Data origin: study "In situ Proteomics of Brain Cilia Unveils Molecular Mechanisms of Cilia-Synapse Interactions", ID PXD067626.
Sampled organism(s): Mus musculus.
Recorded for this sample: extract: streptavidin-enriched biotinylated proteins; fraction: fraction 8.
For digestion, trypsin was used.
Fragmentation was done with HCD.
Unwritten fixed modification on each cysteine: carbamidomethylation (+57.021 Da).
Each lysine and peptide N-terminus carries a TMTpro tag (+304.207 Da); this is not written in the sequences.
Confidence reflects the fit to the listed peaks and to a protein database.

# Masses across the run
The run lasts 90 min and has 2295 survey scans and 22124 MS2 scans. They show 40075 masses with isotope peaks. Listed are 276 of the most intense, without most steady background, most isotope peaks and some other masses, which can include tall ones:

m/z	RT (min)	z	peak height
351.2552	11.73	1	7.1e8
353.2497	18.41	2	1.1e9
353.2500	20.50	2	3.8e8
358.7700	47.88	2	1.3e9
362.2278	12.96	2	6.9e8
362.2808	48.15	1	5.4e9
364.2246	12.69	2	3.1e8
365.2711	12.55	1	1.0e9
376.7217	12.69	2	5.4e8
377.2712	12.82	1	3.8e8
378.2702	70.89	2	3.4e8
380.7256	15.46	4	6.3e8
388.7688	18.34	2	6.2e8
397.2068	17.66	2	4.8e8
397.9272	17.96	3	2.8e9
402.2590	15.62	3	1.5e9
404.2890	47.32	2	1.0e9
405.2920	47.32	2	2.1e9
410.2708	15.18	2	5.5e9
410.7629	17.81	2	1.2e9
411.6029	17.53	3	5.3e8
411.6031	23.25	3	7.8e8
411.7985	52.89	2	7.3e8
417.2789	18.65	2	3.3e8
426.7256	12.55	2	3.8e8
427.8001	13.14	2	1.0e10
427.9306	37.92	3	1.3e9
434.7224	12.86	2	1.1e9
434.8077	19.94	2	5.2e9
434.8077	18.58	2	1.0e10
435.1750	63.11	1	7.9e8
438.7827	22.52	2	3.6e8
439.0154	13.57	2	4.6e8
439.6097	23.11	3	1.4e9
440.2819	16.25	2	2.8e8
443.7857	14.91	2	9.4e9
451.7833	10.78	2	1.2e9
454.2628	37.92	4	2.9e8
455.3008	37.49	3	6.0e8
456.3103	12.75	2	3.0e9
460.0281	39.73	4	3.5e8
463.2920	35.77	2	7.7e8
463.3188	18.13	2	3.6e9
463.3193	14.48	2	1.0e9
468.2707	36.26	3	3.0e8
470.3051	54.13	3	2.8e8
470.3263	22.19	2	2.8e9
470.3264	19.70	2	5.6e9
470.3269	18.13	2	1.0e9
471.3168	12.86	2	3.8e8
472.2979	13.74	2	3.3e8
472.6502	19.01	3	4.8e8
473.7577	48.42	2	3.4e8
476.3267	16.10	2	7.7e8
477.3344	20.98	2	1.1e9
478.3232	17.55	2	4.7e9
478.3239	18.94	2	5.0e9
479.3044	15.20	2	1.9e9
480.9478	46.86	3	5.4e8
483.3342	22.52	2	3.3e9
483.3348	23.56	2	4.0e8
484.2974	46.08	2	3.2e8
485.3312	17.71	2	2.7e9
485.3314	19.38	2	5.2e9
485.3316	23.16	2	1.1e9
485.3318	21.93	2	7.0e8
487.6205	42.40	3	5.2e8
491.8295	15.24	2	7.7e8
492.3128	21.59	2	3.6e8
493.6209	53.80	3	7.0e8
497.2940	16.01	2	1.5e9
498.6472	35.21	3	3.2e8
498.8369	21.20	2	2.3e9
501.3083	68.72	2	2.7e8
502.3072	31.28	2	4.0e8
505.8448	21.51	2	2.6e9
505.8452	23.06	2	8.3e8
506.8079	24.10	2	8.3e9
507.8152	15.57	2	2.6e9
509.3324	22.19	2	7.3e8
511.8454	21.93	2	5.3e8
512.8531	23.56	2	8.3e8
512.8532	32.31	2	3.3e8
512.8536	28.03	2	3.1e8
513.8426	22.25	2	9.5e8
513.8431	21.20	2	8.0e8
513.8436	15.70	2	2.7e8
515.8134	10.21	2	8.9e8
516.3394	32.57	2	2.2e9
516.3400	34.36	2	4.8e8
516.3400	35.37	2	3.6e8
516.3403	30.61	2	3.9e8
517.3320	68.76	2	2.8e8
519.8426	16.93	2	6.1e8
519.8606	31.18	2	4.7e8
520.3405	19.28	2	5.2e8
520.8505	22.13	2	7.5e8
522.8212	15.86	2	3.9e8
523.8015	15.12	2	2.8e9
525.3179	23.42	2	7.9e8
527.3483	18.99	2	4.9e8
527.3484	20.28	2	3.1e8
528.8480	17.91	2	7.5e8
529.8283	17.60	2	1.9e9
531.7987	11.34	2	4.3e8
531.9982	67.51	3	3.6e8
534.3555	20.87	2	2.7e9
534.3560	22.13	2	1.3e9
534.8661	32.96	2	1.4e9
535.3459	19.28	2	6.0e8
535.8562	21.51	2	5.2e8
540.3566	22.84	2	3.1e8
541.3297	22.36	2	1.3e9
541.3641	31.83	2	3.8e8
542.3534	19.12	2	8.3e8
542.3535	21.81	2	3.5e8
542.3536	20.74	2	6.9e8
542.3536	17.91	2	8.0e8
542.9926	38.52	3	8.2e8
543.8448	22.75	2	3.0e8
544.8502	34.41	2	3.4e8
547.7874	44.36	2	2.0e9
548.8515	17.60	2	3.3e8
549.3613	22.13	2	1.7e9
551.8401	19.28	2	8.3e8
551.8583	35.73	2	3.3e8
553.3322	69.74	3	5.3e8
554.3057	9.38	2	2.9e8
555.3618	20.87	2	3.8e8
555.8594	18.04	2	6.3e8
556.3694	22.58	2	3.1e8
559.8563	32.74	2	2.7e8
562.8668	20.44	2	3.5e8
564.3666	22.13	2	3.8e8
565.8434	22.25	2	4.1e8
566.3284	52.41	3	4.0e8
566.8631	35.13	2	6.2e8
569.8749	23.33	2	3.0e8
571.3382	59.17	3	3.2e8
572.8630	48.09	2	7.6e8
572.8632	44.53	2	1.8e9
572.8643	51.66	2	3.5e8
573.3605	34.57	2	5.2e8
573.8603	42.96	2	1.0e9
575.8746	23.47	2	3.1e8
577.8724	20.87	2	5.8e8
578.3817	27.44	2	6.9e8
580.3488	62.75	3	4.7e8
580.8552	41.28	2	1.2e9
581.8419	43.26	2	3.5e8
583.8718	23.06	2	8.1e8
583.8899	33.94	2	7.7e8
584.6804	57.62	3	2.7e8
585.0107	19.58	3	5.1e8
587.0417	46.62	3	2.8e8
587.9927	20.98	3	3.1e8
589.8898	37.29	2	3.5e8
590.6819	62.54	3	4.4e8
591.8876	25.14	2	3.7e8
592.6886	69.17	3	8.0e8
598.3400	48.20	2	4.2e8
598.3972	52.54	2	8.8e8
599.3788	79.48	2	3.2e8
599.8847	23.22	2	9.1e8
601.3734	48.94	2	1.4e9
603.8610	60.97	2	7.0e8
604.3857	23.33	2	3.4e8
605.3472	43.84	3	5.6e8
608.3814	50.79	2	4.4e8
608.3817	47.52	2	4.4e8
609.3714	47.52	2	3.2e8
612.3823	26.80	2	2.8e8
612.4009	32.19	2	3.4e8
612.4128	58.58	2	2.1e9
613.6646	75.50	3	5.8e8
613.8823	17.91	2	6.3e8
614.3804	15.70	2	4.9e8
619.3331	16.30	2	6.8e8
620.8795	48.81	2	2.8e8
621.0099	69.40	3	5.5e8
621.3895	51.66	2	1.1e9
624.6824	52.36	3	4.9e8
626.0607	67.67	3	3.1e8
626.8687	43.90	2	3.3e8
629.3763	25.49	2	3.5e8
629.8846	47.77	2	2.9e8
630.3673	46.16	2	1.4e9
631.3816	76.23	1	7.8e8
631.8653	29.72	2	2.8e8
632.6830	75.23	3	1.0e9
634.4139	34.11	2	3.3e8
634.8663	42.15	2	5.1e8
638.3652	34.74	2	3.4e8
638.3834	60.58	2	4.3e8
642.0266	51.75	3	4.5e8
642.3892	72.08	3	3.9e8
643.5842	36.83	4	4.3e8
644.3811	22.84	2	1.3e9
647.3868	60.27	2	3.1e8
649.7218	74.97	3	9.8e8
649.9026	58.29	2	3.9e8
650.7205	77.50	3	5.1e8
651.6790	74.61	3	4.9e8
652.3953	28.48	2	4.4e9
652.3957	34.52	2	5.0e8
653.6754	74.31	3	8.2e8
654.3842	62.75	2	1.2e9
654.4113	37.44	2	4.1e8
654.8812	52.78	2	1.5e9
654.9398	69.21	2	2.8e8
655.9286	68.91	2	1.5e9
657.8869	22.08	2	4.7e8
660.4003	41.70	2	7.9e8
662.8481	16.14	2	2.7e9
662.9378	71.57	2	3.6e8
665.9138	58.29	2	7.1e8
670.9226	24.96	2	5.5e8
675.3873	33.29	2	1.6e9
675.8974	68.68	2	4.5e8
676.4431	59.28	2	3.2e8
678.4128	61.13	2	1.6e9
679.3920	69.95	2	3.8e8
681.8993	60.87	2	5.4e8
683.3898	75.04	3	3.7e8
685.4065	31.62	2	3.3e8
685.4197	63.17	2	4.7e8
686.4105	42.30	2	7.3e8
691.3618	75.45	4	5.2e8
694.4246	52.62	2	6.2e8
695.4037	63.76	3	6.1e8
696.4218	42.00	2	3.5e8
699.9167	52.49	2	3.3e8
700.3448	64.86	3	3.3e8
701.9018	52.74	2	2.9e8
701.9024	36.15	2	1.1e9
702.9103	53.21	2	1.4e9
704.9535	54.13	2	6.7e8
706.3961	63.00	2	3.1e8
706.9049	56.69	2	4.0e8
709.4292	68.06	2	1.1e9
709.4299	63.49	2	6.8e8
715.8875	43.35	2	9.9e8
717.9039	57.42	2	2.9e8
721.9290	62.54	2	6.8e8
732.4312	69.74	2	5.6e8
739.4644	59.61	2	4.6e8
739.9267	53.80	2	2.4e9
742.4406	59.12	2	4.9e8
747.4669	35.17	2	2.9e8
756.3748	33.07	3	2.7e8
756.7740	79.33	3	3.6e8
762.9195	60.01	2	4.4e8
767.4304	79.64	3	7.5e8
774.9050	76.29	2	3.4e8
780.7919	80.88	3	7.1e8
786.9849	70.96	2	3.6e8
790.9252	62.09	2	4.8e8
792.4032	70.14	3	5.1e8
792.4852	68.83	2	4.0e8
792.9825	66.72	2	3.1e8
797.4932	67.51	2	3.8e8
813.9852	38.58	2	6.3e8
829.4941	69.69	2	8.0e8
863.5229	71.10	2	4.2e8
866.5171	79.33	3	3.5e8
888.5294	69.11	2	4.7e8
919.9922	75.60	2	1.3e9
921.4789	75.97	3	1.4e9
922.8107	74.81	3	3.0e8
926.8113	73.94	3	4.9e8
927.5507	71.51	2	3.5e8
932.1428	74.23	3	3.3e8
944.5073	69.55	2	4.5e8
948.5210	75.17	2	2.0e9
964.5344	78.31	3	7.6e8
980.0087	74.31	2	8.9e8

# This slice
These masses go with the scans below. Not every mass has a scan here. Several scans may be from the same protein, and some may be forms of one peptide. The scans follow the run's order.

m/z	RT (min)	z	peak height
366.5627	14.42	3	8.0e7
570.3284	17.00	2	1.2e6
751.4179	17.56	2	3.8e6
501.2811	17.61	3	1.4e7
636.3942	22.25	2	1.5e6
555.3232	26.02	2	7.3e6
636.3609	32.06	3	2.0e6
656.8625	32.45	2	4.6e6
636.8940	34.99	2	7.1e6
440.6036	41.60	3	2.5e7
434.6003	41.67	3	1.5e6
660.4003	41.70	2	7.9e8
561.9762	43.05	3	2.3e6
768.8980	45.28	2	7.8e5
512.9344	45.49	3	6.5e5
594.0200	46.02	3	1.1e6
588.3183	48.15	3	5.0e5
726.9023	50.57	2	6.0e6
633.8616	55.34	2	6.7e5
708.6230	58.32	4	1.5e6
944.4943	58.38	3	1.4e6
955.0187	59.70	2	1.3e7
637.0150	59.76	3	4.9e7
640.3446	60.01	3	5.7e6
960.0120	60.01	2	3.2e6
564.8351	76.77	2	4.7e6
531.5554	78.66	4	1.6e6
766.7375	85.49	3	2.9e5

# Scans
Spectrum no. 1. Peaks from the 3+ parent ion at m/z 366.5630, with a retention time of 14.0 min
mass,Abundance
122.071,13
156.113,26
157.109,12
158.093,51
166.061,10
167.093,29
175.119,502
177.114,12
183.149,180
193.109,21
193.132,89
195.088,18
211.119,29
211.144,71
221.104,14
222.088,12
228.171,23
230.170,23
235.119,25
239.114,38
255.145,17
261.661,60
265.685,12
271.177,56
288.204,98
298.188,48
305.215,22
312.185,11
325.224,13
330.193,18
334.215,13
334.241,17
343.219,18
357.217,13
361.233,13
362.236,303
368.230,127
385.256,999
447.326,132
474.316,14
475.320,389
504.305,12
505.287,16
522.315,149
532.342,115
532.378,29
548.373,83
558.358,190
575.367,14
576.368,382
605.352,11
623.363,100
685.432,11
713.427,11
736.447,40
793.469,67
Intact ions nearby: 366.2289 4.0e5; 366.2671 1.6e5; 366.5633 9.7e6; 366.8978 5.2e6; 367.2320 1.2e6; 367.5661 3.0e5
Candidate sequences:
1. GLTHPIR, 99%
From: Glutathione S-transferase Mu 1 (Gstm1, P10649)
Assigned peaks:
* 157.109 = y1-H2O
* 158.093 = y1-NH3
* 175.119 = y1
* 183.149 = internal-PI-CO
* 193.132 = y3²⁺
* 211.119 = internal-TH-CO
* 211.144 = internal-PI
* 221.104 = internal-TH-H2O
* 235.119 = internal-HP
* 239.114 = internal-TH
* 261.661 = y4²⁺
* 271.177 = y2-NH3
* 288.204 = y2
* 305.215 = intact tag
* 312.185 = y5²⁺
* 334.241 = a1
* 357.217 = b4²⁺
* 362.236 = b1
* 368.230 = y3-NH3
* 385.256 = y3
* 447.326 = a2
* 475.320 = b2
* 504.305 = y4-H2O
* 505.287 = y4-NH3
* 522.315 = y4
* 548.373 = a3
* 558.358 = b3-H2O
* 576.368 = b3
* 605.352 = y5-H2O
* 623.363 = y5
* 685.432 = a4
* 713.427 = b4
* 736.447 = y6

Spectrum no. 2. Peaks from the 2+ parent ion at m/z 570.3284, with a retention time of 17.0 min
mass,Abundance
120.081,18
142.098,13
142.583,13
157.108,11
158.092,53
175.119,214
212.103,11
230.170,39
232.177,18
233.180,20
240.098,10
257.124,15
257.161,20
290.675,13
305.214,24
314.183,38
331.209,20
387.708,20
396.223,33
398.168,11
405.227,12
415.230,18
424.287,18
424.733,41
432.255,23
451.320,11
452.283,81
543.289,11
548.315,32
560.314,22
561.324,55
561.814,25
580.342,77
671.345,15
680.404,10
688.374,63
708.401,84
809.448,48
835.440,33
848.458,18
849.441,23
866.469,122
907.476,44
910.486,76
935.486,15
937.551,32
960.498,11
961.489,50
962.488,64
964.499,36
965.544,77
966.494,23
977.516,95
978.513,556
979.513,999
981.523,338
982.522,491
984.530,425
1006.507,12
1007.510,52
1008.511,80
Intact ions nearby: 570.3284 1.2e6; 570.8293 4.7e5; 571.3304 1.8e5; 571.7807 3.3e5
Candidate sequences:
1. FQQTGVR, 99%
From: Phosphoglucomutase-1 (Pgm1, Q9D0F9)
Assigned peaks:
* 120.081 = imm(F)
* 157.108 = y1-H2O
* 158.092 = y1-NH3
* 175.119 = y1
* 257.161 = y2-NH3
* 305.214 = intact tag
* 314.183 = y3-NH3
* 331.209 = y3
* 415.230 = y4-NH3
* 424.287 = a1
* 432.255 = y4
* 452.283 = b1
* 543.289 = y5-NH3
* 560.314 = y5
* 561.324 = p-H2O²⁺
* 561.814 = p-NH3²⁺
* 580.342 = b2
* 671.345 = y6-NH3
* 680.404 = a3
* 688.374 = y6
* 708.401 = b3
* 809.448 = b4
* 848.458 = b5-H2O
* 849.441 = b5-NH3
* 866.469 = b5
* 965.544 = b6

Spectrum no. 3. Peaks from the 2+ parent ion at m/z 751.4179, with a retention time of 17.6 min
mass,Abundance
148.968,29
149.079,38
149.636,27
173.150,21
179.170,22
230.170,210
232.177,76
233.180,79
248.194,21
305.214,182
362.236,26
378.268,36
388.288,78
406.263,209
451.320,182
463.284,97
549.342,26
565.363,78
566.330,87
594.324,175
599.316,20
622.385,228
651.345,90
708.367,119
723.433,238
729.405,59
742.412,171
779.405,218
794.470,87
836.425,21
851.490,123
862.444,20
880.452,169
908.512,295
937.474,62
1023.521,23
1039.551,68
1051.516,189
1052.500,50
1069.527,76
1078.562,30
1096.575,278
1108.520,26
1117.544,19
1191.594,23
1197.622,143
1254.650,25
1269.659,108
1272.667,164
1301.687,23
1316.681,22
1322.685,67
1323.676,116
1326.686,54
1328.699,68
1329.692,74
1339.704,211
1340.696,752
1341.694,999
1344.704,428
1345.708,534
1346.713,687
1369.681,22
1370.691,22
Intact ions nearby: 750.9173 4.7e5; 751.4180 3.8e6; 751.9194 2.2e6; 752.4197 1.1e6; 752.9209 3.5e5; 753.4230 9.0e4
Candidate sequences:
1. TGMGGATGNK, 99%
From: Synaptojanin-1 (Synj1, Q8CHC4)
Assigned peaks:
* 305.214 = intact tag
* 378.268 = a1
* 406.263 = b1
* 451.320 = y1
* 463.284 = b2
* 565.363 = y2
* 566.330 = a3
* 594.324 = b3
* 622.385 = y3
* 651.345 = b4
* 708.367 = b5
* 723.433 = y4
* 742.412 = p-H2O²⁺
* 779.405 = b6
* 794.470 = y5
* 851.490 = y6
* 862.444 = b7-H2O
* 880.452 = b7
* 908.512 = y7
* 937.474 = b8
* 1023.521 = a9
* 1039.551 = y8
* 1051.516 = b9
* 1078.562 = y9-H2O
* 1096.575 = y9

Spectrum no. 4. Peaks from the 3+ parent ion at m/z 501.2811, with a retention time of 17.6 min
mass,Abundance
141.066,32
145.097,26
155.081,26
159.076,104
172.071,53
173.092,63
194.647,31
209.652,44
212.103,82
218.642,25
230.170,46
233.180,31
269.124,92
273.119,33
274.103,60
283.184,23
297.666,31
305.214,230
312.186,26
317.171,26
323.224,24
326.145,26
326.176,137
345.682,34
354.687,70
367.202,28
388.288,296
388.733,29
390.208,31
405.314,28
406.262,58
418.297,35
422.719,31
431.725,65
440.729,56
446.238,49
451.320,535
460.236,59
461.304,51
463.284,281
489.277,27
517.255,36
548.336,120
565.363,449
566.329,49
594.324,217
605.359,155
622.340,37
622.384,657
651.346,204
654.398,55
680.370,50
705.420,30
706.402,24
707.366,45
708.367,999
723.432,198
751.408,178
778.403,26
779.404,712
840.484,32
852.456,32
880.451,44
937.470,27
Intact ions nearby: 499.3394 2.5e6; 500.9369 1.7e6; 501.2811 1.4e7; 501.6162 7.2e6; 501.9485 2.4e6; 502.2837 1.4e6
Same neutral mass as scan 3, at another charge and at about the same time. The peaks in common include scan 3's b5, b6, b7, b8, y1, y2, y3 and y4.
Candidate sequences:
1. TGMGGATGNK, 99%
From: Synaptojanin-1 (Synj1, Q8CHC4)
Assigned peaks:
* 141.066 = internal-TG-H2O
* 145.097 = internal-AT-CO
* 155.081 = internal-AT-H2O
* 159.076 = internal-TG
* 172.071 = internal-GN
* 173.092 = internal-AT
* 273.119 = internal-TGN
* 283.184 = y2²⁺
* 305.214 = intact tag
* 388.733 = y5-H2O²⁺
* 406.262 = b1
* 451.320 = y1
* 463.284 = b2
* 548.336 = y2-NH3
* 565.363 = y2
* 566.329 = a3
* 594.324 = b3
* 605.359 = y3-NH3
* 622.384 = y3
* 651.346 = b4
* 680.370 = a5
* 705.420 = y4-H2O
* 706.402 = y4-NH3
* 708.367 = b5
* 723.432 = y4
* 751.408 = a6
* 779.404 = b6
* 852.456 = a7
* 880.451 = b7
* 937.470 = b8

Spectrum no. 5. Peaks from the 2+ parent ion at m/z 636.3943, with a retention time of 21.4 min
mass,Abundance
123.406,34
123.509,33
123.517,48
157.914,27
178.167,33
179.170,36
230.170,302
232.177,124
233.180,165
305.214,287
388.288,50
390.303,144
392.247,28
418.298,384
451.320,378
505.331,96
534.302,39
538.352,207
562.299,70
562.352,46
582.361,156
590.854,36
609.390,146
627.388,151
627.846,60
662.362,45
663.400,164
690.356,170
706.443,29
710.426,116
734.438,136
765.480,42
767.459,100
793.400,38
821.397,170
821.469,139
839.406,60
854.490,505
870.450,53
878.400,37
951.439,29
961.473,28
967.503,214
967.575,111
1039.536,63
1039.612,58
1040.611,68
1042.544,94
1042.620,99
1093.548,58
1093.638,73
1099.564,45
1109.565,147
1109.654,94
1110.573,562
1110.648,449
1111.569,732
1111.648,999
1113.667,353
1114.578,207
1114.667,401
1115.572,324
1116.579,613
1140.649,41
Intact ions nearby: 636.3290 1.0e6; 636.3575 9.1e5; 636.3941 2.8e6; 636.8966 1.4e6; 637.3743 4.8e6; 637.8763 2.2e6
Candidate sequences:
1. ISGTASK, 99%
From: Lipoyl amidotransferase LIPT1, mitochondrial (Lipt1, Q8VCM4)
Assigned peaks:
* 305.214 = intact tag
* 390.303 = a1
* 418.298 = b1
* 451.320 = y1
* 505.331 = b2
* 538.352 = y2
* 562.352 = b3
* 609.390 = y3
* 627.388 = p-H2O²⁺
* 663.400 = b4
* 706.443 = a5
* 734.438 = b5
* 767.459 = y5
* 821.469 = b6
* 854.490 = y6

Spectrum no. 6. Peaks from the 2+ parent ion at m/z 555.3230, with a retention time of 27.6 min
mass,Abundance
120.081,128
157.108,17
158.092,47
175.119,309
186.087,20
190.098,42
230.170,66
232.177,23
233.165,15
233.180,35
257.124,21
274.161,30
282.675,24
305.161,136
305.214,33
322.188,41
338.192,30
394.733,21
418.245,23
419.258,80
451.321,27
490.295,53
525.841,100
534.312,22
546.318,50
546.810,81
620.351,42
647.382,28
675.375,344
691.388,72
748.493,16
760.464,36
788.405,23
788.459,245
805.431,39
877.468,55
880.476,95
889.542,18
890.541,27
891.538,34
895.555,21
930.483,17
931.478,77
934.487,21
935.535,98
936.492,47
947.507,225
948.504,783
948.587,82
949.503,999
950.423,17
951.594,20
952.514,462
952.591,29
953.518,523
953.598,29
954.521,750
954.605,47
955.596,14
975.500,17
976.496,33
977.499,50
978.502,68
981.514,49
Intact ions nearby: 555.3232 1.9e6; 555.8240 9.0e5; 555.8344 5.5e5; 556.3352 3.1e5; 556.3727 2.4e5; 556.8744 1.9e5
Candidate sequences:
1. NAGQIFR, 98%
From: Synaptojanin-1 (Synj1, Q8CHC4)
Assigned peaks:
* 120.081 = imm(F)
* 157.108 = y1-H2O
* 158.092 = y1-NH3
* 175.119 = y1
* 257.124 = internal-AGQ
* 305.161 = y2-NH3
* 305.214 = intact tag
* 322.188 = y2
* 418.245 = y3-NH3
* 419.258 = b1
* 490.295 = b2
* 546.318 = p-H2O²⁺
* 546.810 = p-NH3²⁺
* 620.351 = y5
* 647.382 = a4
* 675.375 = b4
* 691.388 = y6
* 760.464 = a5
* 788.459 = b5
* 935.535 = b6

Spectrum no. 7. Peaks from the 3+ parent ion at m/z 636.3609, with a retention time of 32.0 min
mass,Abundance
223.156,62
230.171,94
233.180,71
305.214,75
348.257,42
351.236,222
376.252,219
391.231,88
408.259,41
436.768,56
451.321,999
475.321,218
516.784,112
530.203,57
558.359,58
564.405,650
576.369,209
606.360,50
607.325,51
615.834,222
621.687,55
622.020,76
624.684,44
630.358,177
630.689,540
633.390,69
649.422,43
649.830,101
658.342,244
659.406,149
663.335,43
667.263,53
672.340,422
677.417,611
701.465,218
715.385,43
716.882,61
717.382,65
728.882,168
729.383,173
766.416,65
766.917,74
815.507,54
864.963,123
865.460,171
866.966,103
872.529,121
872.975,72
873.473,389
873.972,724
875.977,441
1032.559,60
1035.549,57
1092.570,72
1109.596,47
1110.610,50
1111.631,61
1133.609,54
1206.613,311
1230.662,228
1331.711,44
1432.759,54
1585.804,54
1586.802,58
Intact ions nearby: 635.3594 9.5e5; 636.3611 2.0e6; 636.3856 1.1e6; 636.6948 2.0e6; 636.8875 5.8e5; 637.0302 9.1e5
Candidate sequences:
1. AVTTPTCGNHIK, 99%
From: Coronin-7 (Coro7, Q9D2V7)
Assigned peaks:
* 305.214 = intact tag
* 348.257 = a1
* 351.236 = y3²⁺
* 376.252 = b1
* 408.259 = y4²⁺
* 436.768 = y5²⁺
* 451.321 = y1
* 475.321 = b2
* 516.784 = y6²⁺
* 530.203 = internal-PTCGN
* 558.359 = b3-H2O
* 564.405 = y2
* 576.369 = b3
* 607.325 = y8-NH3²⁺
* 615.834 = y8²⁺
* 630.358 = p-H2O³⁺
* 630.689 = p-NH3³⁺
* 649.422 = a4
* 659.406 = b4-H2O
* 663.335 = b10-H2O²⁺
* 667.263 = internal-PTCGNH
* 672.340 = b10²⁺
* 677.417 = b4
* 701.465 = y3
* 716.882 = y10²⁺
* 717.382 = y10²⁺ isotope
* 728.882 = b11²⁺
* 729.383 = b11²⁺ isotope
* 766.416 = y11²⁺
* 766.917 = y11²⁺ isotope
* 815.507 = y4
* 872.529 = y5
* 1032.559 = y6
* 1035.549 = b7
* 1092.570 = b8
* 1133.609 = y7
* 1206.613 = b9
* 1230.662 = y8
* 1331.711 = y9
* 1432.759 = y10

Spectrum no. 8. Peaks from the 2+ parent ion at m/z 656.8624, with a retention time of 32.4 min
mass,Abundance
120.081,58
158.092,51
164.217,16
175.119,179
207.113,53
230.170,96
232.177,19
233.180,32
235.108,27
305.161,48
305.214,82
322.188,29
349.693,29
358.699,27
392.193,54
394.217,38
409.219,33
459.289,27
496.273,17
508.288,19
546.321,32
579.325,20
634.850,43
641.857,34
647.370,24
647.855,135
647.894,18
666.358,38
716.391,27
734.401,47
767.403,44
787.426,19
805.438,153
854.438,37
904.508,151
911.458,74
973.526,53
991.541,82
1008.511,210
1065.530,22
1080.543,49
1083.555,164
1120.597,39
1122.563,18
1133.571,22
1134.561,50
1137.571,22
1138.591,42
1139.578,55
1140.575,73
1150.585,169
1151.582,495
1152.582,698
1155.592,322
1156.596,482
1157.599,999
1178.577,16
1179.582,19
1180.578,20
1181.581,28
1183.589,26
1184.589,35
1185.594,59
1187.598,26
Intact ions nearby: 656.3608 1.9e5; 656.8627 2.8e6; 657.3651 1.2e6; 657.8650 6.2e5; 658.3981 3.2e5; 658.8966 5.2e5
Candidate sequences:
1. PGSTSAVSFR, 99%
From: Vesicle-associated membrane protein-associated protein A (Vapa, Q9WV55)
Assigned peaks:
* 120.081 = imm(F)
* 158.092 = y1-NH3
* 175.119 = y1
* 305.161 = y2-NH3
* 305.214 = intact tag
* 322.188 = y2
* 392.193 = y3-NH3
* 409.219 = y3
* 459.289 = b2
* 508.288 = y4
* 546.321 = b3
* 579.325 = y5
* 647.370 = b4
* 647.855 = p-H2O²⁺
* 666.358 = y6
* 716.391 = b5-H2O
* 734.401 = b5
* 767.403 = y7
* 787.426 = b6-H2O
* 805.438 = b6
* 854.438 = y8
* 904.508 = b7
* 911.458 = y9
* 973.526 = b8-H2O
* 991.541 = b8
* 1120.597 = b9-H2O

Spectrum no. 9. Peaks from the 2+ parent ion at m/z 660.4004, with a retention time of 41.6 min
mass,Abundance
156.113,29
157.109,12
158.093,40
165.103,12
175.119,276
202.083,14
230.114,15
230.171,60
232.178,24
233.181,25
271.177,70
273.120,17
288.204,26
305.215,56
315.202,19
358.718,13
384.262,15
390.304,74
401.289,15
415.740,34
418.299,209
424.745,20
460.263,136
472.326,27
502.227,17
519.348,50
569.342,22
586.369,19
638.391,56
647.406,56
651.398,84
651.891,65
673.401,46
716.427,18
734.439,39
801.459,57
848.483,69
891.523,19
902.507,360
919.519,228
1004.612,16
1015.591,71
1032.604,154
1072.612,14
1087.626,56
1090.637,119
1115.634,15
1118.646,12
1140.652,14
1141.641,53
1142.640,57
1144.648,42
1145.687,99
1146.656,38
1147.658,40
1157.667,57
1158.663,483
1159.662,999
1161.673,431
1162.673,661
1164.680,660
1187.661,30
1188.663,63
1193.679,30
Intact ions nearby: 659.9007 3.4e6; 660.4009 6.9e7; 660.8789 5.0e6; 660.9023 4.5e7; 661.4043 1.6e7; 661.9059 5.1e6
Candidate sequences:
1. ITQSNAILR, 99%
From: Glutathione S-transferase Mu 1 (Gstm1, P10649) (or a close relative)
Assigned peaks:
* 157.109 = y1-H2O
* 158.093 = y1-NH3
* 175.119 = y1
* 271.177 = y2-NH3
* 273.120 = internal-SNA
* 288.204 = y2
* 305.215 = intact tag
* 384.262 = y3-NH3
* 390.304 = a1
* 401.289 = y3
* 418.299 = b1
* 472.326 = y4
* 519.348 = b2
* 569.342 = y5-NH3
* 586.369 = y5
* 647.406 = b3
* 651.398 = p-H2O²⁺
* 651.891 = p-NH3²⁺
* 673.401 = y6
* 716.427 = b4-H2O
* 734.439 = b4
* 801.459 = y7
* 848.483 = b5
* 891.523 = a6
* 902.507 = y8
* 919.519 = b6
* 1004.612 = a7
* 1032.604 = b7
* 1145.687 = b8

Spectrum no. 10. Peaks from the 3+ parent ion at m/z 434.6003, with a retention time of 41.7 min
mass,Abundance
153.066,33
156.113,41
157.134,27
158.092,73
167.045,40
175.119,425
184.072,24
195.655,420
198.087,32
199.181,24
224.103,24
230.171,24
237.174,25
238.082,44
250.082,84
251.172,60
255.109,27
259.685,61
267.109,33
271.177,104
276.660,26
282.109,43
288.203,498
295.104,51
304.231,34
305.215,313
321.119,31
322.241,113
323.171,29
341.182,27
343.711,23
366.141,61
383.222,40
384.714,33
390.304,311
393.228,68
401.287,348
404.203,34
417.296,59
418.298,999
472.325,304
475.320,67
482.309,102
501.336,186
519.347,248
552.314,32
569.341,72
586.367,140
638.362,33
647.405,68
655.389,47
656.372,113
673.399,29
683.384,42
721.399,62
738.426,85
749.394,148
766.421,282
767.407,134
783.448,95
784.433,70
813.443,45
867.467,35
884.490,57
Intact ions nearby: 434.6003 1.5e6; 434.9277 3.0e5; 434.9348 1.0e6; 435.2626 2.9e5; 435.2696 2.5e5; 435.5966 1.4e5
Relative to scan 9, the neutral mass is about 18.01 Da lighter. Recurring here: that scan's b1, b2, b3, y1, y2, y3, y4 and y5. Shifted by that mass: that scan's y6 to 655.389, y7 to 783.448, y8 to 884.490.
Candidate sequences:
1. ITQS[Dehydrated]NAILR, 85%
From: Glutathione S-transferase Mu 1 (Gstm1, P10649) (or a close relative)
Assigned peaks:
* 158.092 = y1-NH3
* 175.119 = y1
* 184.072 = internal-S[Dehydrated]N
* 198.087 = internal-QS[Dehydrated]
* 255.109 = internal-S[Dehydrated]NA
* 271.177 = y2-NH3
* 288.203 = y2
* 305.215 = intact tag
* 383.222 = y7-H2O²⁺
* 390.304 = a1
* 401.287 = y3
* 418.298 = b1
* 472.325 = y4
* 501.336 = b2-H2O
* 519.347 = b2
* 569.341 = y5-NH3
* 586.367 = y5
* 638.362 = y6-NH3
* 647.405 = b3
* 655.389 = y6
* 766.421 = y7-NH3
* 783.448 = y7
* 813.443 = b5-NH3
* 867.467 = y8-NH3
* 884.490 = y8

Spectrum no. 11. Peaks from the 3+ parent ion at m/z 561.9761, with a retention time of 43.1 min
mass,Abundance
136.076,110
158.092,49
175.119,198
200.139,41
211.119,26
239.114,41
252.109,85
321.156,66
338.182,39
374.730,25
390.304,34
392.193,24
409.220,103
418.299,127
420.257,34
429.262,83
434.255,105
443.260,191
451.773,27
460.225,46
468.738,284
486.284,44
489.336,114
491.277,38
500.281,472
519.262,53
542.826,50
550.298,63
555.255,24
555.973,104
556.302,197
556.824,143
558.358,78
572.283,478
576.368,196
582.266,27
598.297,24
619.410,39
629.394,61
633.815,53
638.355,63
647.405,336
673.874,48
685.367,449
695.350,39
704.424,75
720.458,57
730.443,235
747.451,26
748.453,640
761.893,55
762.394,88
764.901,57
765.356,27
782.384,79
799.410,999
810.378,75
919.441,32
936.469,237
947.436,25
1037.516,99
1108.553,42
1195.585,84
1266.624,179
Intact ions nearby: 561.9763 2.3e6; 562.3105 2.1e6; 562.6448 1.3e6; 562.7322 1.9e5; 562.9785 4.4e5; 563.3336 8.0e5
Candidate sequences:
1. IASATHNIYAYR, 99%
From: Protein IMPACT (Impact, O55091)
Assigned peaks:
* 136.076 = imm(Y)
* 158.092 = y1-NH3
* 175.119 = y1
* 211.119 = internal-TH-CO
* 239.114 = internal-TH
* 252.109 = internal-HN
* 321.156 = y2-NH3
* 338.182 = y2
* 390.304 = a1
* 392.193 = y3-NH3
* 409.220 = y3
* 418.299 = b1
* 434.255 = b6-H2O²⁺
* 443.260 = b6²⁺
* 460.225 = y7-NH3²⁺
* 468.738 = y7²⁺
* 489.336 = b2
* 491.277 = b7-H2O²⁺
* 500.281 = b7²⁺
* 519.262 = y8²⁺
* 555.255 = y4-NH3
* 555.973 = p-H2O³⁺
* 556.302 = p-NH3³⁺
* 556.824 = b8²⁺
* 558.358 = b3-H2O
* 572.283 = y4
* 576.368 = b3
* 598.297 = y10²⁺
* 619.410 = a4
* 629.394 = b4-H2O
* 633.815 = y11²⁺
* 638.355 = b9²⁺
* 647.405 = b4
* 673.874 = b10²⁺
* 685.367 = y5
* 720.458 = a5
* 730.443 = b5-H2O
* 748.453 = b5
* 782.384 = y6-NH3
* 799.410 = y6
* 919.441 = y7-NH3
* 936.469 = y7
* 1037.516 = y8
* 1108.553 = y9
* 1195.585 = y10
* 1266.624 = y11

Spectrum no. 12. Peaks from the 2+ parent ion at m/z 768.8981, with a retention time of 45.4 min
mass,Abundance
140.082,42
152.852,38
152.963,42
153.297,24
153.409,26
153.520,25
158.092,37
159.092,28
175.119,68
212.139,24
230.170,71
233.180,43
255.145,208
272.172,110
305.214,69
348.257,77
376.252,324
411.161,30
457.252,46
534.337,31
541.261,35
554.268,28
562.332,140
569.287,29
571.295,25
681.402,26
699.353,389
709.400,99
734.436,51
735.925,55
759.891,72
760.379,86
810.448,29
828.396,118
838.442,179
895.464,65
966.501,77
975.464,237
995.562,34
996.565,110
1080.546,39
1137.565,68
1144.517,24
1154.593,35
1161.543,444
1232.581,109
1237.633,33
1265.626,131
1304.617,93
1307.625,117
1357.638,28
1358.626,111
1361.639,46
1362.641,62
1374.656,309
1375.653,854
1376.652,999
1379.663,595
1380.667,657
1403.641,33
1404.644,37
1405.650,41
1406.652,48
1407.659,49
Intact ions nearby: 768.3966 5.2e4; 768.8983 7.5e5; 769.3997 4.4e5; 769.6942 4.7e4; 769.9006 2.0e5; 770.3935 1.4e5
Candidate sequences:
1. AWFEGANGQPR, 99%
From: Coronin-7 (Coro7, Q9D2V7)
Assigned peaks:
* 158.092 = y1-NH3
* 159.092 = imm(W)
* 175.119 = y1
* 255.145 = y2-NH3
* 272.172 = y2
* 305.214 = intact tag
* 348.257 = a1
* 376.252 = b1
* 457.252 = y4
* 534.337 = a2
* 554.268 = y5-NH3
* 562.332 = b2
* 571.295 = y5
* 681.402 = a3
* 699.353 = y7
* 709.400 = b3
* 759.891 = p-H2O²⁺
* 760.379 = p-NH3²⁺
* 810.448 = a4
* 828.396 = y8
* 838.442 = b4
* 895.464 = b5
* 966.501 = b6
* 975.464 = y9
* 1080.546 = b7
* 1137.565 = b8
* 1144.517 = y10-NH3
* 1161.543 = y10
* 1237.633 = a9
* 1265.626 = b9

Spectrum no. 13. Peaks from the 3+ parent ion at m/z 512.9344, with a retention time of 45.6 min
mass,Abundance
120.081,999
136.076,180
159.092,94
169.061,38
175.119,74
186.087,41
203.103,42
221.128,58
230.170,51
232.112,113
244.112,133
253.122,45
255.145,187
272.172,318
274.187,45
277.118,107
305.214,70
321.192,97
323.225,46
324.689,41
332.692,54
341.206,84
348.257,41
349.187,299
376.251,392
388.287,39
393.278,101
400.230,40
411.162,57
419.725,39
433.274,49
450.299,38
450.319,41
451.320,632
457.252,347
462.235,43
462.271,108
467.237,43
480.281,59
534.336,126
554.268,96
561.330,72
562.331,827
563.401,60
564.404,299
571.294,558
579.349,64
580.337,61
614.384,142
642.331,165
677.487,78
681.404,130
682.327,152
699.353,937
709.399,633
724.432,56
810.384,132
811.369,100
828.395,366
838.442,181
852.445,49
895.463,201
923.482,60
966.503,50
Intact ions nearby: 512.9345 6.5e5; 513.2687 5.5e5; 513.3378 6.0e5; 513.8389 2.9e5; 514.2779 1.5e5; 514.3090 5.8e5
The same neutral mass as scan 12, in a different charge state and at about the same time. Recurring here: that scan's b5, b6, y1, y2, y4, y5, y7 and y8.
Candidate sequences:
1. AWFEGANGQPR, 99%
From: Coronin-7 (Coro7, Q9D2V7)
Assigned peaks:
* 120.081 = imm(F)
* 159.092 = imm(W)
* 175.119 = y1
* 186.087 = internal-AN
* 255.145 = y2-NH3
* 272.172 = y2
* 277.118 = internal-FE
* 305.214 = intact tag
* 348.257 = a1
* 376.251 = b1
* 400.230 = y3
* 457.252 = y4
* 534.336 = a2
* 554.268 = y5-NH3
* 562.331 = b2
* 571.294 = y5
* 642.331 = y6
* 681.404 = a3
* 682.327 = y7-NH3
* 699.353 = y7
* 709.399 = b3
* 810.384 = y8-H2O
* 811.369 = y8-NH3
* 828.395 = y8
* 838.442 = b4
* 895.463 = b5
* 966.503 = b6

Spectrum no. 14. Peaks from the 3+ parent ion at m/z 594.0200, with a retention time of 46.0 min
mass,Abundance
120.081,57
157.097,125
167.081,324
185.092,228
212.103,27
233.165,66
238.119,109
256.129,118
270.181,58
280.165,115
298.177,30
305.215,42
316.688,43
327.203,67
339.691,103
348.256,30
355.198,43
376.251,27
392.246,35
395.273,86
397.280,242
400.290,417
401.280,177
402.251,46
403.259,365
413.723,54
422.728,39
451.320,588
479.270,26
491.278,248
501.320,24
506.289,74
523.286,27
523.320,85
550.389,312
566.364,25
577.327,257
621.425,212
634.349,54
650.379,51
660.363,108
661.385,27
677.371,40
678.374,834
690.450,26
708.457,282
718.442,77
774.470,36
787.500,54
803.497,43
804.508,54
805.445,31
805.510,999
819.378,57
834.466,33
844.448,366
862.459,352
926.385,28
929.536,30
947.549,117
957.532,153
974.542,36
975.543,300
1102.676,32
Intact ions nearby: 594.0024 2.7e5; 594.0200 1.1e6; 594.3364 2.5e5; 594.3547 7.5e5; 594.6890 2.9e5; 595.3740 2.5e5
Candidate sequences:
1. SNATPSIPSAVK, 99%
From: Lipoyl amidotransferase LIPT1, mitochondrial (Lipt1, Q8VCM4)
Assigned peaks:
* 157.097 = internal-PS-CO
* 167.081 = internal-PS-H2O
* 185.092 = internal-PS
* 238.119 = internal-PSA-H2O
* 256.129 = internal-PSA
* 280.165 = internal-PSI-H2O
* 298.177 = internal-PSI
* 305.215 = intact tag
* 355.198 = internal-PSAV
* 392.246 = b1
* 403.259 = y5²⁺
* 451.320 = y1
* 506.289 = b2
* 550.389 = y2
* 577.327 = b3
* 621.425 = y3
* 650.379 = a4
* 660.363 = b4-H2O
* 678.374 = b4
* 690.450 = y4-H2O
* 708.457 = y4
* 787.500 = y5-H2O
* 805.510 = y5
* 834.466 = a6
* 844.448 = b6-H2O
* 862.459 = b6
* 947.549 = a7
* 957.532 = b7-H2O
* 975.543 = b7
* 1102.676 = y8

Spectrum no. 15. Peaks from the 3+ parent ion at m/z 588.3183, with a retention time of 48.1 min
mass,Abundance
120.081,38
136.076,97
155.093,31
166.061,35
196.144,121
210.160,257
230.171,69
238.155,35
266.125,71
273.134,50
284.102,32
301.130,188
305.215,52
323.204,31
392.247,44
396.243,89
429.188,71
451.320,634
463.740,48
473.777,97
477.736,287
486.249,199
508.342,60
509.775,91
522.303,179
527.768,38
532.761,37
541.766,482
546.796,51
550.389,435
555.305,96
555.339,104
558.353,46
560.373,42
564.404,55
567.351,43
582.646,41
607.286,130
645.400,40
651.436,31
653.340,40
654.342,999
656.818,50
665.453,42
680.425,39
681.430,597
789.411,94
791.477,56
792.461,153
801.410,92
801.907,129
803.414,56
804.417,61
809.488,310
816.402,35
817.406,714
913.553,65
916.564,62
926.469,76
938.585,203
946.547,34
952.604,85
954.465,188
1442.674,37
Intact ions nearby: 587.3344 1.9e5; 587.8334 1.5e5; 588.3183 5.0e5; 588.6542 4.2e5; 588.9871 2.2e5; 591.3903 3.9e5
Candidate sequences:
1. SFDYHQMVK, 99%
From: Synaptojanin-1 (Synj1, Q8CHC4)
Assigned peaks:
* 120.081 = imm(F)
* 136.076 = imm(Y)
* 266.125 = internal-HQ
* 273.134 = internal-YH-CO
* 301.130 = internal-YH
* 305.215 = intact tag
* 392.247 = b1
* 429.188 = internal-YHQ
* 451.320 = y1
* 473.777 = y5²⁺
* 477.736 = b5²⁺
* 532.761 = b6-H2O²⁺
* 541.766 = b6²⁺
* 546.796 = y6-NH3²⁺
* 550.389 = y2
* 555.305 = y6²⁺
* 582.646 = p-NH3³⁺
* 607.286 = b7²⁺
* 654.342 = b3
* 656.818 = b8²⁺
* 681.430 = y3
* 789.411 = a4
* 791.477 = y4-H2O
* 792.461 = y4-NH3
* 809.488 = y4
* 817.406 = b4
* 926.469 = a5
* 946.547 = y5
* 954.465 = b5

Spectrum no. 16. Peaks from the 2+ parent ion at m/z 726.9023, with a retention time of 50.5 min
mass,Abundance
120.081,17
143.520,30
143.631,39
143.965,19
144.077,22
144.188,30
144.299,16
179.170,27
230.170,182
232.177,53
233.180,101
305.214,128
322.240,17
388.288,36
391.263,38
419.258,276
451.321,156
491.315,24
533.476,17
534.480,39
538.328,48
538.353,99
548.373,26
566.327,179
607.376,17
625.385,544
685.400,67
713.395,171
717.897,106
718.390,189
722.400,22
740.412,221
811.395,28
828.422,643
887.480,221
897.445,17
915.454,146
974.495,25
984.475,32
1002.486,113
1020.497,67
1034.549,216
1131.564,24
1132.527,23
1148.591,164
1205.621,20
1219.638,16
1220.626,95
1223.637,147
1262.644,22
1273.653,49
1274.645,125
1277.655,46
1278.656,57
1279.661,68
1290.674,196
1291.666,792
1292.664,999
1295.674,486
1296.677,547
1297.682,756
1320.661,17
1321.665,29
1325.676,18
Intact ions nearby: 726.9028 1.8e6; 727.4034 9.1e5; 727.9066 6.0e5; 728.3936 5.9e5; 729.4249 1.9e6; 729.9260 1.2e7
Candidate sequences:
1. NFFDSSK, 99%
From: Synaptojanin-1 (Synj1, Q8CHC4)
Assigned peaks:
* 120.081 = imm(F)
* 305.214 = intact tag
* 391.263 = a1
* 419.258 = b1
* 451.321 = y1
* 538.328 = a2
* 538.353 = y2
* 566.327 = b2
* 607.376 = y3-H2O
* 625.385 = y3
* 685.400 = a3
* 713.395 = b3
* 717.897 = p-H2O²⁺
* 718.390 = p-NH3²⁺
* 722.400 = y4-H2O
* 740.412 = y4
* 811.395 = b4-NH3
* 828.422 = b4
* 887.480 = y5
* 897.445 = b5-H2O
* 915.454 = b5
* 974.495 = a6
* 984.475 = b6-H2O
* 1002.486 = b6
* 1034.549 = y6

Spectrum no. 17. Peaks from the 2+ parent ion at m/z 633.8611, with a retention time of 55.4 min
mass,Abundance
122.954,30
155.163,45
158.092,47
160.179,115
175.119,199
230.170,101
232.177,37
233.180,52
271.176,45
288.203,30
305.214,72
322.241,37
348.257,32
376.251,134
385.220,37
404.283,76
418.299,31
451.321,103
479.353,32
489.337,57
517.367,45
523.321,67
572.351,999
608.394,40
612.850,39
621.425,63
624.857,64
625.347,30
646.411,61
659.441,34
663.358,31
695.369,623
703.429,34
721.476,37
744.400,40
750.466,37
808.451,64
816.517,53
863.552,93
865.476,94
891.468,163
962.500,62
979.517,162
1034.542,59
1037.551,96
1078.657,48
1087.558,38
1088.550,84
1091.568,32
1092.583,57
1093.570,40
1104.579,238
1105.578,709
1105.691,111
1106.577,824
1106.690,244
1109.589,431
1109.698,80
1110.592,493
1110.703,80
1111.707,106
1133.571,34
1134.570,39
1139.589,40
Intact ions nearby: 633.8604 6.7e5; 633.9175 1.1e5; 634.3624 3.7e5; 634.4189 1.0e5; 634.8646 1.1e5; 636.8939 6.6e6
Candidate sequences:
1. AFGDLGNLR, 99%
From: SLIT and NTRK-like protein 5 (Slitrk5, Q810B7)
Assigned peaks:
* 158.092 = y1-NH3
* 175.119 = y1
* 271.176 = y2-NH3
* 288.203 = y2
* 305.214 = intact tag
* 348.257 = a1
* 376.251 = b1
* 385.220 = y3-NH3
* 523.321 = b2
* 572.351 = y5
* 624.857 = p-H2O²⁺
* 625.347 = p-NH3²⁺
* 695.369 = b4
* 744.400 = y7
* 808.451 = b5
* 865.476 = b6
* 891.468 = y8
* 979.517 = b7

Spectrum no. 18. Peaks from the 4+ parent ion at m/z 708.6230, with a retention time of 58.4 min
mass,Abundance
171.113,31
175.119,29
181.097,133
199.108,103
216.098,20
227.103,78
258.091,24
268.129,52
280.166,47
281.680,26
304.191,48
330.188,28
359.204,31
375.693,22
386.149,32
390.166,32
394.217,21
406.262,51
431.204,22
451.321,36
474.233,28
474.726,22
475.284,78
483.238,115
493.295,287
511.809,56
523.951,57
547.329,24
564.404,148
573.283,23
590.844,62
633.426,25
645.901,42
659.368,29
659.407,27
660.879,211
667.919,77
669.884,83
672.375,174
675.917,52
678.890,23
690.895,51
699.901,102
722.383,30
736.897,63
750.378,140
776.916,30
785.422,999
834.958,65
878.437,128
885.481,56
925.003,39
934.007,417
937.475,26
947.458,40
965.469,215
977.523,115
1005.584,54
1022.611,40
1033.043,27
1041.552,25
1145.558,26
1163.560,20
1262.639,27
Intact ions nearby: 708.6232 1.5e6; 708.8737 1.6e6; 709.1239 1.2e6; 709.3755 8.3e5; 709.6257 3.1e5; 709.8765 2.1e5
Candidate sequences:
1. TSPCQSPTVPEYSAPSLPIRPSR, 99%
From: Synaptojanin-1 (Synj1, Q8CHC4)
Assigned peaks:
* 171.113 = internal-PT-CO
* 175.119 = y1
* 181.097 = internal-PT-H2O
* 199.108 = internal-PT
* 216.098 = internal-QS
* 227.103 = internal-PE
* 258.091 = internal-PC
* 359.204 = y3
* 386.149 = internal-PCQ
* 390.166 = internal-PEY
* 406.262 = b1
* 475.284 = b2-H2O
* 493.295 = b2
* 511.809 = y9²⁺
* 523.951 = y14³⁺
* 547.329 = y10²⁺
* 590.844 = y11²⁺
* 672.375 = y12²⁺
* 722.383 = a4
* 736.897 = y13²⁺
* 750.378 = b4
* 776.916 = y14-NH3²⁺
* 785.422 = y14²⁺
* 834.958 = y15²⁺
* 878.437 = b5
* 885.481 = y16²⁺
* 925.003 = y17-H2O²⁺
* 934.007 = y17²⁺
* 937.475 = a6
* 947.458 = b6-H2O
* 965.469 = b6
* 977.523 = y18²⁺
* 1005.584 = y9-NH3
* 1022.611 = y9
* 1033.043 = y19-NH3²⁺
* 1041.552 = y19²⁺
* 1145.558 = b8-H2O
* 1163.560 = b8
* 1262.639 = b9

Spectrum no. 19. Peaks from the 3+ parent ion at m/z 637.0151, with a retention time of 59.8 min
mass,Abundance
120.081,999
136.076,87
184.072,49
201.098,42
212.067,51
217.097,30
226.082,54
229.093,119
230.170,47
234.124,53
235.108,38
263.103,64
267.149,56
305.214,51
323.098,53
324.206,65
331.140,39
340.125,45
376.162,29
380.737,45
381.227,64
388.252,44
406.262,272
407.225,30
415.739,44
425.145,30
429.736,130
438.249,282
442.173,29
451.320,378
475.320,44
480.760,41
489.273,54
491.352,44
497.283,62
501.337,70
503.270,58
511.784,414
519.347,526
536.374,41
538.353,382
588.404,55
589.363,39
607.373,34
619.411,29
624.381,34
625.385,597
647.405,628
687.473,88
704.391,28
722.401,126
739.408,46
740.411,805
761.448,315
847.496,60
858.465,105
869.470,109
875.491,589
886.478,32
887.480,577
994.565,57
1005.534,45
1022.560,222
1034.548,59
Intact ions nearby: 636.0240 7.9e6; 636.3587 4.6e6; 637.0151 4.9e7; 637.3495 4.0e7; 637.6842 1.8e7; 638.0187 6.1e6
Compared with scan 16, the neutral mass is about 456.23 Da heavier. Shared peaks include that scan's y1, y2, y3, y4, y5 and y6. Shifted by that mass: that scan's b1 to 875.491 (b5 here), b2 to 1022.560 (b6 here).
Candidate sequences:
1. TIQNNFFDSSK, 99%
From: Synaptojanin-1 (Synj1, Q8CHC4)
Assigned peaks:
* 120.081 = imm(F)
* 201.098 = internal-NN-CO
* 229.093 = internal-NN
* 235.108 = internal-FD-CO
* 263.103 = internal-FD
* 305.214 = intact tag
* 376.162 = internal-NNF
* 406.262 = b1
* 451.320 = y1
* 491.352 = a2
* 501.337 = b2-H2O
* 519.347 = b2
* 538.353 = y2
* 607.373 = y3-H2O
* 619.411 = a3
* 625.385 = y3
* 647.405 = b3
* 722.401 = y4-H2O
* 740.411 = y4
* 761.448 = b4
* 847.496 = a5
* 858.465 = b5-NH3
* 869.470 = y5-H2O
* 875.491 = b5
* 887.480 = y5
* 994.565 = a6
* 1005.534 = b6-NH3
* 1022.560 = b6
* 1034.548 = y6

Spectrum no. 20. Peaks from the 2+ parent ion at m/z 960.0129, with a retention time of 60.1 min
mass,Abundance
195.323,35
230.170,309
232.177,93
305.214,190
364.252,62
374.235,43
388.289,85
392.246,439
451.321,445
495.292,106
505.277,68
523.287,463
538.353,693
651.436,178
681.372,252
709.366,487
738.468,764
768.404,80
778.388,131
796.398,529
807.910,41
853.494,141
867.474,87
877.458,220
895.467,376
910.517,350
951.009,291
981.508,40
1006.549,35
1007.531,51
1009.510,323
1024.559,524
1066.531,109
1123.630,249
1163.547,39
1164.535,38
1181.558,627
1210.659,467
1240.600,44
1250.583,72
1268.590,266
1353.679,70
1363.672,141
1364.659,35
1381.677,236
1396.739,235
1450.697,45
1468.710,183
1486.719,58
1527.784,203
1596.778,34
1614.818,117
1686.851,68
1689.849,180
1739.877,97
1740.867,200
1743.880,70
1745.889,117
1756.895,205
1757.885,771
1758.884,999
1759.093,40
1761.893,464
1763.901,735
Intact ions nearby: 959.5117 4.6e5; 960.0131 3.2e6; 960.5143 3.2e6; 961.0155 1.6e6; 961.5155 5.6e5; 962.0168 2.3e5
Candidate sequences:
1. SMWSVNGDSISK, 99%
From: Synaptojanin-1 (Synj1, Q8CHC4)
Assigned peaks:
* 305.214 = intact tag
* 364.252 = a1
* 392.246 = b1
* 451.321 = y1
* 495.292 = a2
* 505.277 = b2-H2O
* 523.287 = b2
* 538.353 = y2
* 651.436 = y3
* 681.372 = a3
* 709.366 = b3
* 738.468 = y4
* 768.404 = a4
* 778.388 = b4-H2O
* 796.398 = b4
* 853.494 = y5
* 867.474 = a5
* 877.458 = b5-H2O
* 895.467 = b5
* 910.517 = y6
* 951.009 = p-H2O²⁺
* 1006.549 = y7-H2O
* 1007.531 = y7-NH3
* 1009.510 = b6
* 1024.559 = y7
* 1066.531 = b7
* 1123.630 = y8
* 1163.547 = b8-H2O
* 1164.535 = b8-NH3
* 1181.558 = b8
* 1210.659 = y9
* 1240.600 = a9
* 1250.583 = b9-H2O
* 1268.590 = b9
* 1353.679 = a10
* 1363.672 = b10-H2O
* 1364.659 = b10-NH3
* 1381.677 = b10
* 1396.739 = y10
* 1450.697 = b11-H2O
* 1468.710 = b11
* 1527.784 = y11

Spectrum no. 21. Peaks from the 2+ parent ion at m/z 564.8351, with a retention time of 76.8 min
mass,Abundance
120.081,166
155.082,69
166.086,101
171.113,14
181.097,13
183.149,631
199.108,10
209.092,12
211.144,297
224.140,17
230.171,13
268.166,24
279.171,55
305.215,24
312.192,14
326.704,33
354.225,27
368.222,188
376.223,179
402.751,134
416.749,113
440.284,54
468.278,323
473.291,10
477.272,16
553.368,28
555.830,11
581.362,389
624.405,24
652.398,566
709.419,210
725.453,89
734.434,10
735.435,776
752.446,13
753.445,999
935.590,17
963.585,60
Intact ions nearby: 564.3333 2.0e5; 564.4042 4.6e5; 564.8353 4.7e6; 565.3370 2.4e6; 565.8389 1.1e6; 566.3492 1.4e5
Candidate sequences:
1. YIATPIF, 99%
From: Glutathione S-transferase Mu 1 (Gstm1, P10649)
Assigned peaks:
* 120.081 = imm(F)
* 166.086 = y1
* 171.113 = internal-TP-CO
* 181.097 = internal-TP-H2O
* 183.149 = internal-PI-CO
* 199.108 = internal-TP
* 211.144 = internal-PI
* 279.171 = y2
* 305.215 = intact tag
* 312.192 = internal-TPI
* 376.223 = y3
* 440.284 = a1
* 468.278 = b1
* 477.272 = y4
* 553.368 = a2
* 555.830 = p-H2O²⁺
* 581.362 = b2
* 624.405 = a3
* 652.398 = b3
* 725.453 = a4
* 735.435 = b4-H2O
* 753.445 = b4
* 935.590 = a6
* 963.585 = b6

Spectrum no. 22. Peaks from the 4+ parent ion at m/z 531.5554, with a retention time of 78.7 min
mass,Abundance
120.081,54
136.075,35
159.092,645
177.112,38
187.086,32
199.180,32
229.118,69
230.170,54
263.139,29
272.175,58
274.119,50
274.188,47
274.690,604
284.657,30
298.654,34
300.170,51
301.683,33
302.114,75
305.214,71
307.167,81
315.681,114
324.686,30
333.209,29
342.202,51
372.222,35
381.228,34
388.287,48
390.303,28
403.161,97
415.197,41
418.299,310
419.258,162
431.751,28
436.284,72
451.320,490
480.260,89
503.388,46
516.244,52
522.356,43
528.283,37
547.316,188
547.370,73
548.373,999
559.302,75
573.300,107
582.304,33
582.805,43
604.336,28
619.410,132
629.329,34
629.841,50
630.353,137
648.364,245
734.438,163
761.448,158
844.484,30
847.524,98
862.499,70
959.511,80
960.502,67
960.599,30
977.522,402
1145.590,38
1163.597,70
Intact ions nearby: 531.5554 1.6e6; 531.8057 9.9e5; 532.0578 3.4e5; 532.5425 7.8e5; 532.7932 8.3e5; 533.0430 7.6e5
Candidate sequences:
1. NQTLTDWLLDAPK, 99%
From: Synaptojanin-1 (Synj1, Q8CHC4)
Assigned peaks:
* 159.092 = imm(W)
* 229.118 = internal-LD
* 272.175 = internal-WL-CO
* 274.119 = internal-DW-CO
* 274.690 = y2²⁺
* 300.170 = internal-WL
* 302.114 = internal-DW
* 305.214 = intact tag
* 342.202 = internal-LLD
* 403.161 = internal-TDW
* 415.197 = internal-DWL
* 419.258 = b1
* 451.320 = y1
* 516.244 = internal-LTDW
* 528.283 = internal-DWLL
* 547.316 = b2
* 548.373 = y2
* 619.410 = y3
* 630.353 = b3-H2O
* 648.364 = b3
* 734.438 = y4
* 761.448 = b4
* 844.484 = b5-H2O
* 847.524 = y5
* 862.499 = b5
* 959.511 = b6-H2O
* 960.502 = b6-NH3
* 960.599 = y6
* 977.522 = b6
* 1145.590 = b7-H2O
* 1163.597 = b7

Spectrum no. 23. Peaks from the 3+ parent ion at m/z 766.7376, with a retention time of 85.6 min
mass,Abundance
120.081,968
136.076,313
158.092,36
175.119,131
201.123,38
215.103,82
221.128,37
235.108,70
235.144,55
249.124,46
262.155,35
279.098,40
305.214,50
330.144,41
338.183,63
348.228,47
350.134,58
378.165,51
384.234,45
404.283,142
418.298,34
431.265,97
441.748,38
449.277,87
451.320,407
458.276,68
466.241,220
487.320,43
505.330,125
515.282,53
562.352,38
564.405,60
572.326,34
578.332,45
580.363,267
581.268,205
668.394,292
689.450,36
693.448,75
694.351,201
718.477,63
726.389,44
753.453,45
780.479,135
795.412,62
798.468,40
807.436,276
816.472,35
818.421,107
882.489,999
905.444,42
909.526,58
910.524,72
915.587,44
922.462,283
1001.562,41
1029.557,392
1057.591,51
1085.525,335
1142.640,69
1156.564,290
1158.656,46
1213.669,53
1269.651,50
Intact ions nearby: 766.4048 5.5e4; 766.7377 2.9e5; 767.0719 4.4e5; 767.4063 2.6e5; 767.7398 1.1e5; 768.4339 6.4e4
Candidate sequences:
1. VTYVDFLAYDILDQYR, 99%
From: Glutathione S-transferase Mu 1 (Gstm1, P10649) (or a close relative)
Assigned peaks:
* 120.081 = imm(F)
* 136.076 = imm(Y)
* 158.092 = y1-NH3
* 175.119 = y1
* 215.103 = internal-VD
* 235.108 = internal-AY
* 279.098 = internal-YD
* 305.214 = intact tag
* 338.183 = y2
* 350.134 = internal-AYD
* 378.165 = internal-YVD
* 404.283 = b1
* 466.241 = y3
* 487.320 = b2-H2O
* 505.330 = b2
* 581.268 = y4
* 668.394 = b3
* 694.351 = y5
* 807.436 = y6
* 882.489 = b5
* 905.444 = y7-NH3
* 922.462 = y7
* 1001.562 = a6
* 1029.557 = b6
* 1085.525 = y8
* 1142.640 = b7
* 1156.564 = y9
* 1213.669 = b8
* 1269.651 = y10

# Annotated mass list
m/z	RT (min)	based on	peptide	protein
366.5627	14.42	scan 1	GLTHPIR	Gstm1
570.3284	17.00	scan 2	FQQTGVR	Pgm1
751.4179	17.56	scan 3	TGMGGATGNK	Synj1
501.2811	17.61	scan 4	TGMGGATGNK	Synj1
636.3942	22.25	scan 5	ISGTASK	Lipt1
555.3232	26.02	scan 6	NAGQIFR	Synj1
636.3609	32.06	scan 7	AVTTPTCGNHIK	Coro7
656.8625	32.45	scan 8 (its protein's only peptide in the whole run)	PGSTSAVSFR	Vapa (rests on one peptide)
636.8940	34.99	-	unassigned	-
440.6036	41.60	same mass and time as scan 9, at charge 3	ITQSNAILR	Gstm1 (or a close relative)
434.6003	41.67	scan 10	ITQS[Dehydrated]NAILR	Gstm1 (or a close relative)
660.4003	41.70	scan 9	ITQSNAILR	Gstm1 (or a close relative)
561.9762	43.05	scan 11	IASATHNIYAYR	Impact
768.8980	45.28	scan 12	AWFEGANGQPR	Coro7
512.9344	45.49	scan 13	AWFEGANGQPR	Coro7
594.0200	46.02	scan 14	SNATPSIPSAVK	Lipt1
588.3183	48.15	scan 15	SFDYHQMVK	Synj1
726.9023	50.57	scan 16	NFFDSSK	Synj1
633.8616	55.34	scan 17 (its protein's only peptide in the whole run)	AFGDLGNLR	Slitrk5 (rests on one peptide)
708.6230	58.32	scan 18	TSPCQSPTVPEYSAPSLPIRPSR	Synj1
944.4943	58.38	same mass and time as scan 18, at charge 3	TSPCQSPTVPEYSAPSLPIRPSR	Synj1
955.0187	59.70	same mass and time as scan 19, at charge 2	TIQNNFFDSSK	Synj1
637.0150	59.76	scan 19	TIQNNFFDSSK	Synj1
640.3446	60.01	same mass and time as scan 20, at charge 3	SMWSVNGDSISK	Synj1
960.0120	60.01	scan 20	SMWSVNGDSISK	Synj1
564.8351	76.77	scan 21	YIATPIF	Gstm1
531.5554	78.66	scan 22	NQTLTDWLLDAPK	Synj1
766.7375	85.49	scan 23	VTYVDFLAYDILDQYR	Gstm1 (or a close relative)

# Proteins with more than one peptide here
- Scans 1, 9, 10, 21 and 23: 4 peptides of Glutathione S-transferase Mu 1 (Gstm1, P10649). These scans cover residues 12-18, 70-78, 153-168 and 203-209 of its 218 residues. 2 of the peptides could also come from a close relative.
- Scans 3, 4, 6, 15, 16, 18, 19, 20 and 22: 8 peptides of Synaptojanin-1 (Synj1, Q8CHC4). These scans cover residues 332-340, 427-438, 462-472, 555-567, 660-669, 765-771 and 1048-1070 of its 1574 residues.
- Scans 5 and 14: 2 peptides of Lipoyl amidotransferase LIPT1, mitochondrial (Lipt1, Q8VCM4). These scans cover residues 162-168 and 202-213 of its 373 residues.
- Scans 7, 12 and 13: 2 peptides of Coronin-7 (Coro7, Q9D2V7). These scans cover residues 28-39 and 840-850 of its 922 residues.